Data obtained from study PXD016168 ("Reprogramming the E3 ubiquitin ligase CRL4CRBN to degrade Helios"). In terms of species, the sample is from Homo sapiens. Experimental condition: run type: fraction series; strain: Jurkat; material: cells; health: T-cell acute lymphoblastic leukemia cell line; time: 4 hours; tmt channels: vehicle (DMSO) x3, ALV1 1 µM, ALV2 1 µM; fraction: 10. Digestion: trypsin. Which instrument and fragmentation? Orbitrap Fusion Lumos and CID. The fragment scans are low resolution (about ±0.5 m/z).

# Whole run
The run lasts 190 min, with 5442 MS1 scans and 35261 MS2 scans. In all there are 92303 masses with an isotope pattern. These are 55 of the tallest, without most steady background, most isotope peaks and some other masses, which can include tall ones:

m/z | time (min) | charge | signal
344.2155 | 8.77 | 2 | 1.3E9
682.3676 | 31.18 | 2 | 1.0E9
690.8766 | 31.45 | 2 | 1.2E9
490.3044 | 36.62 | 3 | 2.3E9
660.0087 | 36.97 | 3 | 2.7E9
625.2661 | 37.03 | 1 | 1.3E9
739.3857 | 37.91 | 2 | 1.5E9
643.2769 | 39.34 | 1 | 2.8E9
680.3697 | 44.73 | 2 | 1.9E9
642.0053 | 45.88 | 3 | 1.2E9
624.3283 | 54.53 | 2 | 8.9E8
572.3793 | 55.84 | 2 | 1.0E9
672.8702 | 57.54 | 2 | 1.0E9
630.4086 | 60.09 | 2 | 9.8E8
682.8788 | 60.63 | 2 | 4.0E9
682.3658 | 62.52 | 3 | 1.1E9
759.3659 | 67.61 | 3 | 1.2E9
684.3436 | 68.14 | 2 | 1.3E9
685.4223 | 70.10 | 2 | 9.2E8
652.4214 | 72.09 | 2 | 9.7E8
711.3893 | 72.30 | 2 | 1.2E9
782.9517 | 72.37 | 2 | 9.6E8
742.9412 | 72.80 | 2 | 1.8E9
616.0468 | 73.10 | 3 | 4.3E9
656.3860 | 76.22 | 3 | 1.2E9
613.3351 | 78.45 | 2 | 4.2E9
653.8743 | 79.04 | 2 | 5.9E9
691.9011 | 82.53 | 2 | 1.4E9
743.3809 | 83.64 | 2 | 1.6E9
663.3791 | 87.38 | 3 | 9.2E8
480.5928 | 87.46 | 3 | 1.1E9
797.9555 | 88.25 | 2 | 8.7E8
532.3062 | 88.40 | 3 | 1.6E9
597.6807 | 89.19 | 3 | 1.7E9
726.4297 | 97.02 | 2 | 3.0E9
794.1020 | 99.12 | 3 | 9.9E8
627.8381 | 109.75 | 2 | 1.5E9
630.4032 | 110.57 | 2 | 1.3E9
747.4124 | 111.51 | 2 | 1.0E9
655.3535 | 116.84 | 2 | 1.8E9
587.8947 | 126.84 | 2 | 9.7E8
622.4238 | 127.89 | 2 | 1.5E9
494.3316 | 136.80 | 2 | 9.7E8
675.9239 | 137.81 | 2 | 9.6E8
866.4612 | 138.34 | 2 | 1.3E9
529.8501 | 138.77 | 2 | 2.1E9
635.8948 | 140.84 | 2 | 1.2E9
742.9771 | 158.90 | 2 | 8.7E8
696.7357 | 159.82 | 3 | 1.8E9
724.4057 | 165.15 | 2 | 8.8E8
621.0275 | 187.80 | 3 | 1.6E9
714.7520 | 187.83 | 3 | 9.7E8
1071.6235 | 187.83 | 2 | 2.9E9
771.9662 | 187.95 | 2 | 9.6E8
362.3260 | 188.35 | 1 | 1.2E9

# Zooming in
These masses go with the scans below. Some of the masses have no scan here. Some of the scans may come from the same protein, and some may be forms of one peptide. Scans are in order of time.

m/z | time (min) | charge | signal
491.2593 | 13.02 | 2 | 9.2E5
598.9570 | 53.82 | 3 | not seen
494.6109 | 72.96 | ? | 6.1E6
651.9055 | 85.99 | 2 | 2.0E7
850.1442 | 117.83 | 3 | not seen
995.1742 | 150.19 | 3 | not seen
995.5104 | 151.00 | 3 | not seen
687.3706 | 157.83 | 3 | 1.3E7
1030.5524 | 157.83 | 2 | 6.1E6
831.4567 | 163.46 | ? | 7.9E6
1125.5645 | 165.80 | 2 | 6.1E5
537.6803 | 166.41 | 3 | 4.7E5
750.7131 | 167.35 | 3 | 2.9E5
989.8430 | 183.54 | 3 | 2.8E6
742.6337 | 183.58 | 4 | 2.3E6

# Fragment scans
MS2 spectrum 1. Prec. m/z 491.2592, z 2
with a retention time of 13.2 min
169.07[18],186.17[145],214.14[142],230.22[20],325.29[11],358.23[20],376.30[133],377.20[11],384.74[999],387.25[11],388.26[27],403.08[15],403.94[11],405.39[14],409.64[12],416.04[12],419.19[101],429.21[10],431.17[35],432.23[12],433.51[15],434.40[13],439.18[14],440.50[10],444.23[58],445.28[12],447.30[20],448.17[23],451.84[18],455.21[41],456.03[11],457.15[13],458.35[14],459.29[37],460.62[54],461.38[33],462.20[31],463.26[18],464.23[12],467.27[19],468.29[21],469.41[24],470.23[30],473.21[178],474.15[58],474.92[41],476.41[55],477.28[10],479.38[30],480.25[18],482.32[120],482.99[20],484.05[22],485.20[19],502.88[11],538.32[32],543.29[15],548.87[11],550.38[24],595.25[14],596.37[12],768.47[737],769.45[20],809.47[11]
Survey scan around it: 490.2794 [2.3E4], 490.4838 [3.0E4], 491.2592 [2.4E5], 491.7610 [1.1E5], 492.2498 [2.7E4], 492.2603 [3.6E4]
Fragment ions: none made
Peptide call: no peptide assigned

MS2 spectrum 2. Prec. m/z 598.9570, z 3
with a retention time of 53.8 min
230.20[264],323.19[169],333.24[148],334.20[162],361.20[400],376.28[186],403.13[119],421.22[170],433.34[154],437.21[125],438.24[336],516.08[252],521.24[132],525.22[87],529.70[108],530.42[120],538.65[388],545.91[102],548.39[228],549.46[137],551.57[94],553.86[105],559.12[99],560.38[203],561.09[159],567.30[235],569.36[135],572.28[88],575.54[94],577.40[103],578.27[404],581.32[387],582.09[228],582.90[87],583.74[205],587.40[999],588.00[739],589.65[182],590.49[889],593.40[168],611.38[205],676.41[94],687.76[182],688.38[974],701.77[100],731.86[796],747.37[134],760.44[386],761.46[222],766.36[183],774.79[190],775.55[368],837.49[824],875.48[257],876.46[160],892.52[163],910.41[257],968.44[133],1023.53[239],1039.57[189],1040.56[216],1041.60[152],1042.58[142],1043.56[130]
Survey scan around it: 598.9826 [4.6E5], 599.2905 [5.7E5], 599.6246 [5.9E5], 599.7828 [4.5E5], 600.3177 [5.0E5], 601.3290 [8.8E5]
Fragment ions: none made
Peptide call: none found

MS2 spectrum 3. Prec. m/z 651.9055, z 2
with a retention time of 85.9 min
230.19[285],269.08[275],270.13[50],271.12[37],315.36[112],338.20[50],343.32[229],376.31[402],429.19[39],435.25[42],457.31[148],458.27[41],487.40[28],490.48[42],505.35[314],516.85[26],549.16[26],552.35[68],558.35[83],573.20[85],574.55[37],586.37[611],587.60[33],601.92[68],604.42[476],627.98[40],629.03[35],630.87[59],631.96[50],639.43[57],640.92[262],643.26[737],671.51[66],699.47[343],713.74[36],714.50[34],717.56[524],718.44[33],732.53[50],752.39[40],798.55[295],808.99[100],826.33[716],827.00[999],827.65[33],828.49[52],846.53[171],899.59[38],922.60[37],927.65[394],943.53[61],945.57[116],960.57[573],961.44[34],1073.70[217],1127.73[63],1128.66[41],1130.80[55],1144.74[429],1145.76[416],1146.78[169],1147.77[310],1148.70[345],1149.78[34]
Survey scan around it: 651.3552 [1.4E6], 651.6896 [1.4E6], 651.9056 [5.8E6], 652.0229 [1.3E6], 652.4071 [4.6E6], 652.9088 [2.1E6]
Fragment ions: y1 +K(tmt) at 376.31; y2 +E at 505.35; y3 +V at 604.42; y4 +I at 717.56; y5 +E at 846.53; y6 +N at 960.57; b1 +(tmt)-L at 343.32; b2 +N at 457.31; b3 +E at 586.37; b4 +I at 699.47; b5 +V at 798.55; b6 +E at 927.65; y2-H2O at 487.40; y5-H2O at 828.49; y6-NH3 at 943.53; a1 at 315.36; a3 at 558.35; a4 at 671.51; a6 at 899.59; precursor-H2O^2 at 643.26; b2 M+1 at 458.27; y4 M+1 at 718.44; y6 M+1 at 961.44
Peptide call: (tmt)-LNEIVEK(tmt) (high)
Source protein: Zinc finger MYM-type protein 1 (ZMYM1, Q5SVZ6)

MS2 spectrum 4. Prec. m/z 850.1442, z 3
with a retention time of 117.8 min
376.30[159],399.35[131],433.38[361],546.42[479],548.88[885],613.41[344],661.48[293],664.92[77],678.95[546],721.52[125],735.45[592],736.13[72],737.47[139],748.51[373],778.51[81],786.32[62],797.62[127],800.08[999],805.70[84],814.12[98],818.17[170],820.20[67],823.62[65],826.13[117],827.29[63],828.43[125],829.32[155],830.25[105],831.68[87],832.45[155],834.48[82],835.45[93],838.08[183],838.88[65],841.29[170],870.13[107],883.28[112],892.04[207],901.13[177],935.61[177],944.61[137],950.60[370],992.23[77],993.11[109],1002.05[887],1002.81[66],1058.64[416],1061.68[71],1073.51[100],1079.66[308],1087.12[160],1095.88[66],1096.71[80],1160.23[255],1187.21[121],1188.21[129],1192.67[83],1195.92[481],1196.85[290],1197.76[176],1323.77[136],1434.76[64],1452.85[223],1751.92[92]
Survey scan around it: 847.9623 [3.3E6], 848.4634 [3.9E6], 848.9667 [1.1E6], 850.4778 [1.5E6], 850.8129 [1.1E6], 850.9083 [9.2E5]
Fragment ions: y1 +K(tmt) at 376.30; y2 +G at 433.38; y3 +L at 546.42; y4 +D at 661.48; y5 +S at 748.51; y7 +TT at 950.60; y8 +E at 1079.66; y9 +I at 1192.67; y10 +M at 1323.77; y11 +E at 1452.85; y14 +PSD at 1751.92; b3 +(tmt)-PLK(tmt) at 797.62; b3^2 at 399.35; b6 +PSD at 1096.71; b6^2 at 548.88; b7^2 +E at 613.41; b8^2 +M at 678.95; b9^2 +I at 735.45; b10^2 +E at 800.08; b12^2 +TT at 901.13; b13^2 +S at 944.61; b14^2 +D at 1002.05; b15^2 +L at 1058.64; b16^2 +G at 1087.12; y6-NH3 at 832.45; y8-H2O at 1061.68; y11-H2O at 1434.76; b12-H2O^2 at 892.04; b13-H2O^2 at 935.61; b14-H2O^2 at 993.11
Peptide call: (tmt)-PLK(tmt)PSDEMIETTSDLGK(tmt) (high)
Source protein: Zinc finger MYM-type protein 1 (ZMYM1, Q5SVZ6)

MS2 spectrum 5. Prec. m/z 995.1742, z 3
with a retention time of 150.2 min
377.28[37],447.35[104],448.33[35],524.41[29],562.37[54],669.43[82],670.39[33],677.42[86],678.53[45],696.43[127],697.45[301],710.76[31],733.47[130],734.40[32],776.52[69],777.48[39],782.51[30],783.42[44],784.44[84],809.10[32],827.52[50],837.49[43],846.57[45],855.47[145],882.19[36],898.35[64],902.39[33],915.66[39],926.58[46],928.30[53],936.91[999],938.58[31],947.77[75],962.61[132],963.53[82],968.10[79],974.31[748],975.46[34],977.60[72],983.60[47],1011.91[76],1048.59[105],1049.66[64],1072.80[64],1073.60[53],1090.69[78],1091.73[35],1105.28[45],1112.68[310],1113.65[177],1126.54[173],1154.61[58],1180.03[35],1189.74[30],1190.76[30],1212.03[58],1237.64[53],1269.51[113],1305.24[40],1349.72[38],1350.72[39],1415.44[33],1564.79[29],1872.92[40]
Fragment ions: y2 +AK(tmt) at 447.35; y3 +D at 562.37; y4 +D at 677.42; y5 +V at 776.52; y6 +W at 962.61; y7 +Q at 1090.69; y8 +V at 1189.74; y9 +C(cam) at 1349.72; y11 +SQ at 1564.79; y14^2 +PPL at 936.91; y17^2 +LHE at 1126.54; b1 +(tmt)-M(ox) at 377.28; b4 +QLD at 733.47; b5 +L at 846.57; b6 +H at 983.60; b7 +E at 1112.68; b14^2 at 947.77; b19^2 at 1269.51; b12-H2O^2 at 809.10; b14-H2O^2 at 938.58; y2 M+1 at 448.33; y4 M+1 at 678.53; b4 M+1 at 734.40; y5 M+1 at 777.48; y6 M+1 at 963.53; y7 M+1 at 1091.73; b7 M+1 at 1113.65; y9 M+1 at 1350.72
Peptide call: (tmt)-M(ox)QLDLHEPPLSQC(cam)VQWVDDAK(tmt) (high)
Source protein: Lysine-specific demethylase RSBN1L (RSBN1L, Q6PCB5)

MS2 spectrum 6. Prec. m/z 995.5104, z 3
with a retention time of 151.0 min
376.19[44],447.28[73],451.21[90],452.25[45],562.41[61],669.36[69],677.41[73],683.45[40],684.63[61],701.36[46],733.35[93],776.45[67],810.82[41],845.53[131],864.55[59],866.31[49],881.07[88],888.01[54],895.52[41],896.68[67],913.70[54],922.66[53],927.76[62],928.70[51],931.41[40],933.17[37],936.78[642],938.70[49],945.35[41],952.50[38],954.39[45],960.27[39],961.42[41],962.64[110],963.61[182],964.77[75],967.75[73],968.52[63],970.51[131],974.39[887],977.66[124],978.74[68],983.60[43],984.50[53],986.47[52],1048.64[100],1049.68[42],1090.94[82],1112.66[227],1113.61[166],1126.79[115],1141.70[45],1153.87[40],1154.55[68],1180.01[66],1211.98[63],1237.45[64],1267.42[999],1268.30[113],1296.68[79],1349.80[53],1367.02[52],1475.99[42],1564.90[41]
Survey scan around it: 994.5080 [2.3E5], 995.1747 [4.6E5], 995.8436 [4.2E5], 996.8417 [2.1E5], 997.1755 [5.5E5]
Fragment ions: y1 +K(tmt) at 376.19; y2 +A at 447.28; y3 +D at 562.41; y4 +D at 677.41; y5 +V at 776.45; y6 +W at 962.64; y9 +C(cam)VQ at 1349.80; y11 +SQ at 1564.90; y13^2 +PL at 888.01; y14^2 +P at 936.78; b4 at 733.35; b6 +LH at 983.60; b7 +E at 1112.66; b7 M+1 at 1113.61
Peptide call: (tmt)-M(ox)QLDLHEPPLSQC(cam)VQWVDDAK(tmt) picked at isotope +1 (high)
Source protein: Lysine-specific demethylase RSBN1L (RSBN1L, Q6PCB5)

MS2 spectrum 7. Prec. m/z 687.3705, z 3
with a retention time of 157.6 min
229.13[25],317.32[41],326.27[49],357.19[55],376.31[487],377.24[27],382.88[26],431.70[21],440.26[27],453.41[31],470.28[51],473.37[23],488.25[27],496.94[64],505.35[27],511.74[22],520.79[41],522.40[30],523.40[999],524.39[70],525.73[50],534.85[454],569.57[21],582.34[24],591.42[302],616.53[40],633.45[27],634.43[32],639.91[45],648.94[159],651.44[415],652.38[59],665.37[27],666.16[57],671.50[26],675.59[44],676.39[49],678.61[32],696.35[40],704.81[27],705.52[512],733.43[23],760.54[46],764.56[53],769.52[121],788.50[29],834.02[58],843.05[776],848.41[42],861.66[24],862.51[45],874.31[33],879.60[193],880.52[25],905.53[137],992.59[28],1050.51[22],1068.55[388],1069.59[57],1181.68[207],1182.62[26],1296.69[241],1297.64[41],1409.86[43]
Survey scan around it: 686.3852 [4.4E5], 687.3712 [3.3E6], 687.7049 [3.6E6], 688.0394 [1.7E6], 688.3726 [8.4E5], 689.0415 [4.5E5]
Fragment ions: y1 +K(tmt) at 376.31; y2 +F at 523.40; y3 +Q at 651.44; y3^2 at 326.27; y4 +L at 764.56; y4^2 at 382.88; y5 +D at 879.60; y6 +I at 992.59; y6^2 at 496.94; b5 at 733.43; b6 +D at 848.41; b7 +G at 905.53; b7^2 at 453.41; b8 +Y at 1068.55; b8^2 at 534.85; b9 +I at 1181.68; b9^2 at 591.42; b10 +D at 1296.69; b10^2 at 648.94; b11 +L at 1409.86; b11^2 at 705.52; b12^2 +Q at 769.52; b13^2 +F at 843.05; y2-H2O at 505.35; y3-H2O at 633.45; y3-NH3 at 634.43; y5-H2O at 861.66; y5-NH3 at 862.51; b8-H2O at 1050.51; b9-H2O^2 at 582.34; b10-H2O^2 at 639.91; b13-H2O^2 at 834.02; y1 M+1 at 377.24; y2 M+1 at 524.39; y3 M+1 at 652.38; y5 M+1 at 880.52; b8 M+1 at 1069.59; b9 M+1 at 1182.62; b10 M+1 at 1297.64
Peptide call: (tmt)-LSSTDDGYIDLQFK(tmt) (high)
Source protein: Transmembrane protein 230 (TMEM230, Q96A57)

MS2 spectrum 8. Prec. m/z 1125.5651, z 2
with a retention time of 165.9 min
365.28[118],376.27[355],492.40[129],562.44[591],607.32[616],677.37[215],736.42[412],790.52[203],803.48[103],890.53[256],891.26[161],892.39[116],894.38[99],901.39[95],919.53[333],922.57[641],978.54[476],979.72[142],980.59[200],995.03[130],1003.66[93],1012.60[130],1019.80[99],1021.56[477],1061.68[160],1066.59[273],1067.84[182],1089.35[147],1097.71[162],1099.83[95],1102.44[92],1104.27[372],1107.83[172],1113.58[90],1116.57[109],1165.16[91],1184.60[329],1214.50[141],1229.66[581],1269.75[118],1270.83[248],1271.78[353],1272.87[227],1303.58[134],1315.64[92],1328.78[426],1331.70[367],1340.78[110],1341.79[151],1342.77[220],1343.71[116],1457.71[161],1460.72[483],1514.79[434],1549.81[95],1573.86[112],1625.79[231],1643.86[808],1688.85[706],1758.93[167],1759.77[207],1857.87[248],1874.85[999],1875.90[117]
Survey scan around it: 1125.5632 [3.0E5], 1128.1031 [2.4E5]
Fragment ions: y1 +K(tmt) at 376.27; y3 +AD at 562.44; y4 +D at 677.37; y5 +L at 790.52; y6 +E at 919.53; y7 +F at 1066.59; y8 +Y at 1229.66; y9 +V at 1328.78; y10 +E at 1457.71; y11 +G at 1514.79; y12 +E at 1643.86; y13 +D at 1758.93; y14 +V at 1857.87; b2 +(tmt)-YV at 492.40; b3 +D at 607.32; b4 +E at 736.42; b6 +GE at 922.57; b7 +V at 1021.56; b8 +Y at 1184.60; b9 +F at 1331.70; b10 +E at 1460.72; b11 +L at 1573.86; b12 +D at 1688.85; b13 +A at 1759.77; b14 +D at 1874.85; y12-H2O at 1625.79; a1 at 365.28; a6 at 894.38; precursor-H2O^2 at 1116.57; b14 M+1 at 1875.90
Peptide call: (tmt)-YVDEGEVYFELDADK(tmt) (high)
Source protein: Sister chromatid cohesion protein DCC1 (DSCC1, Q9BVC3)

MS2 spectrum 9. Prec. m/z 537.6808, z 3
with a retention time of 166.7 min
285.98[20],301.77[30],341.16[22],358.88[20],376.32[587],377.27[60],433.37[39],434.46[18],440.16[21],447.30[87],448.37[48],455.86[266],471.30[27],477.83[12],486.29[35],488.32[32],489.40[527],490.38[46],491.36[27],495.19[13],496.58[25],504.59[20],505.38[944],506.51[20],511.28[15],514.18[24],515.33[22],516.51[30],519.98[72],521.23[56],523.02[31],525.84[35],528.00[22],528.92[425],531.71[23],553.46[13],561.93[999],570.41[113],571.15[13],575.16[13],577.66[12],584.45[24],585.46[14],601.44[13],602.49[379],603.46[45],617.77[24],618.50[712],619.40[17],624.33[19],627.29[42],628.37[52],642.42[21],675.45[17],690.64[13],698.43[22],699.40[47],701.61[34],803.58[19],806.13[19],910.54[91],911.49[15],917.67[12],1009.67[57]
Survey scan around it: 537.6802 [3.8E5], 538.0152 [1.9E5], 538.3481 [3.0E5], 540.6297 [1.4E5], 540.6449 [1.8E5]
Fragment ions: y1 +K(tmt) at 376.32; y2 +L at 489.40; y3 +L at 602.49; y3^2 at 301.77; y4 +V at 701.61; b3 +(tmt)-INI at 570.41; b6 +PNE at 910.54; b6^2 at 455.86; b7 +V at 1009.67; b7^2 at 505.38; b8^2 +L at 561.93; b9^2 +L at 618.50; y3-H2O at 584.45; y1 M+1 at 377.27; y2 M+1 at 490.38; y3 M+1 at 603.46; b6 M+1 at 911.49
Peptide call: (tmt)-INIPNEVLLK(tmt) (high)
Source protein: Zinc finger protein 518A (ZNF518A, Q6AHZ1)

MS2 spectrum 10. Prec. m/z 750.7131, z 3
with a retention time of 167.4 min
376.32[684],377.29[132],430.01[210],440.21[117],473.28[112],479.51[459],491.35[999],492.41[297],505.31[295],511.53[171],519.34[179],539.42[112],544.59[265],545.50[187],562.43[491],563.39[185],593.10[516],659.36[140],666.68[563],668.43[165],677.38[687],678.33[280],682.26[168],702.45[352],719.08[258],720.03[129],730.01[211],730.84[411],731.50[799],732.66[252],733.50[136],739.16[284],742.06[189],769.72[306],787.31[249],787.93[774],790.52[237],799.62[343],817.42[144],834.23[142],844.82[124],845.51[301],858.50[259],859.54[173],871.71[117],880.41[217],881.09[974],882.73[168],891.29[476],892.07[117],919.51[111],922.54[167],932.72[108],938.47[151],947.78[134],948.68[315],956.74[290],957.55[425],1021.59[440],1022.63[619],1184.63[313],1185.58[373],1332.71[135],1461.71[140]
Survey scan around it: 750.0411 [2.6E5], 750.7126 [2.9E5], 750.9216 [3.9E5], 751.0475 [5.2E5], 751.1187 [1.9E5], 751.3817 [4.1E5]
The same neutral mass as scan 8, in a different charge state. Shared peaks include that scan's b6, b7, b8, y1, y3, y4, y5 and y6.
Fragment ions: y1 +K(tmt) at 376.32; y2 +D at 491.35; y3 +A at 562.43; y4 +D at 677.38; y5 +L at 790.52; y6 +E at 919.51; b6 at 922.54; b7 +V at 1021.59; b7^2 at 511.53; b8 +Y at 1184.63; b8^2 at 593.10; b9^2 +F at 666.68; b10^2 +E at 730.84; b11^2 +L at 787.31; b12^2 +D at 844.82; y2-H2O at 473.28; y4-H2O at 659.36; b13^2 or y13^2 at 880.41; y1 M+1 at 377.29; y3 M+1 at 563.39; y4 M+1 at 678.33
Peptide call: (tmt)-YVDEGEVYFELDADK(tmt) (high)
Source protein: Sister chromatid cohesion protein DCC1 (DSCC1, Q9BVC3)

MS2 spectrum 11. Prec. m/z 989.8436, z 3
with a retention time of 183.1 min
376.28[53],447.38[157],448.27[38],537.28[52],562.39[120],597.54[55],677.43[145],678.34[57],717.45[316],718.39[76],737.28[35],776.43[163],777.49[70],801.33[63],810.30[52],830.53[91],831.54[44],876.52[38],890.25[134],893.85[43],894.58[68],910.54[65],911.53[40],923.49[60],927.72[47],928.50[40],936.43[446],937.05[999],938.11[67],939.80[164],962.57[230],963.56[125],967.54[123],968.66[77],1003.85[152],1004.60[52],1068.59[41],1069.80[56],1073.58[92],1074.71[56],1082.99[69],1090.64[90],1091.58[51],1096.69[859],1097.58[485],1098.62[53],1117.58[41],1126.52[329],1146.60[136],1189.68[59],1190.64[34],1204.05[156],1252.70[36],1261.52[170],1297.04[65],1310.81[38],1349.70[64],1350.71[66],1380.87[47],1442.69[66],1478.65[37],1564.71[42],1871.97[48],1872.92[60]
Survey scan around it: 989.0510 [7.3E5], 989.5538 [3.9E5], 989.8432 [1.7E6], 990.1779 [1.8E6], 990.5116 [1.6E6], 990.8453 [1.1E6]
Relative to scan 5, the neutral mass is about 15.99 Da lighter. Shared peaks include that scan's y5, y6, y7, y8, y9, y11, y14^2 and y17^2. Shifted by that mass, divided by the ion's charge: that scan's b4 to 717.45, b5 to 830.53, b6 to 967.54, b14^2 to 939.80, b19^2 to 1261.52.
Fragment ions: y1 +K(tmt) at 376.28; y2 +A at 447.38; y3 +D at 562.39; y4 +D at 677.43; y5 +V at 776.43; y6 +W at 962.57; y7 +Q at 1090.64; y8 +V at 1189.68; y9 +C(cam) at 1349.70; y11 +SQ at 1564.71; y14 +PPL at 1871.97; y14^2 at 936.43; y16^2 +HE at 1069.80; y17^2 +L at 1126.52; b4 at 717.45; b5 +L at 830.53; b6 +H at 967.54; b8^2 +EP at 597.54; b13^2 at 890.25; b14^2 +V at 939.80; b15^2 +Q at 1003.85; b18^2 +WVD at 1204.05; b19^2 +D at 1261.52; y7-NH3 at 1073.58; y14-H2O^2 at 927.72; a7 at 1068.59; b16^2 or b7 at 1096.69; y2 M+1 at 448.27; y4 M+1 at 678.34; b4 M+1 at 718.39; y5 M+1 at 777.49; b5 M+1 at 831.54; y6 M+1 at 963.56; b6 M+1 at 968.66; y7-NH3 M+1 at 1074.71; y7 M+1 at 1091.58; y8 M+1 at 1190.64; y9 M+1 at 1350.71; y14 M+1 at 1872.92
Peptide call: (tmt)-MQLDLHEPPLSQC(cam)VQWVDDAK(tmt) (high)
Source protein: Lysine-specific demethylase RSBN1L (RSBN1L, Q6PCB5)

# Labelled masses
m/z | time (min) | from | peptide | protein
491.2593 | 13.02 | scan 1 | unknown | -
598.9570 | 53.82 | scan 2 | unknown | -
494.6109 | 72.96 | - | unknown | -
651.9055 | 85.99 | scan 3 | (tmt)-LNEIVEK(tmt) | ZMYM1
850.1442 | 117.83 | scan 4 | (tmt)-PLK(tmt)PSDEMIETTSDLGK(tmt) | ZMYM1
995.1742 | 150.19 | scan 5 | (tmt)-M(ox)QLDLHEPPLSQC(cam)VQWVDDAK(tmt) | RSBN1L
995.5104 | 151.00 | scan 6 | (tmt)-M(ox)QLDLHEPPLSQC(cam)VQWVDDAK(tmt) picked at isotope +1 | RSBN1L
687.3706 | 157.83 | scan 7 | (tmt)-LSSTDDGYIDLQFK(tmt) | TMEM230
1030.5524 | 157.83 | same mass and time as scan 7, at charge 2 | (tmt)-LSSTDDGYIDLQFK(tmt) | TMEM230
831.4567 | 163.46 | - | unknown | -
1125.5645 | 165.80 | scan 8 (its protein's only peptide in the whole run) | (tmt)-YVDEGEVYFELDADK(tmt) | DSCC1 (rests on one peptide)
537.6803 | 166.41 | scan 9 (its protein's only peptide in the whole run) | (tmt)-INIPNEVLLK(tmt) | ZNF518A (rests on one peptide)
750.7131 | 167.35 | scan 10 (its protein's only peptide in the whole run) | (tmt)-YVDEGEVYFELDADK(tmt) | DSCC1 (rests on one peptide)
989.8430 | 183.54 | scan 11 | (tmt)-MQLDLHEPPLSQC(cam)VQWVDDAK(tmt) | RSBN1L
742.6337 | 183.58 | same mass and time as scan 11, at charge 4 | (tmt)-MQLDLHEPPLSQC(cam)VQWVDDAK(tmt) | RSBN1L

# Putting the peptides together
- Scans 3 and 4: 2 peptides of Zinc finger MYM-type protein 1 (ZMYM1, Q5SVZ6). These scans cover residues 282-298 and 1128-1134 of its 1142 residues.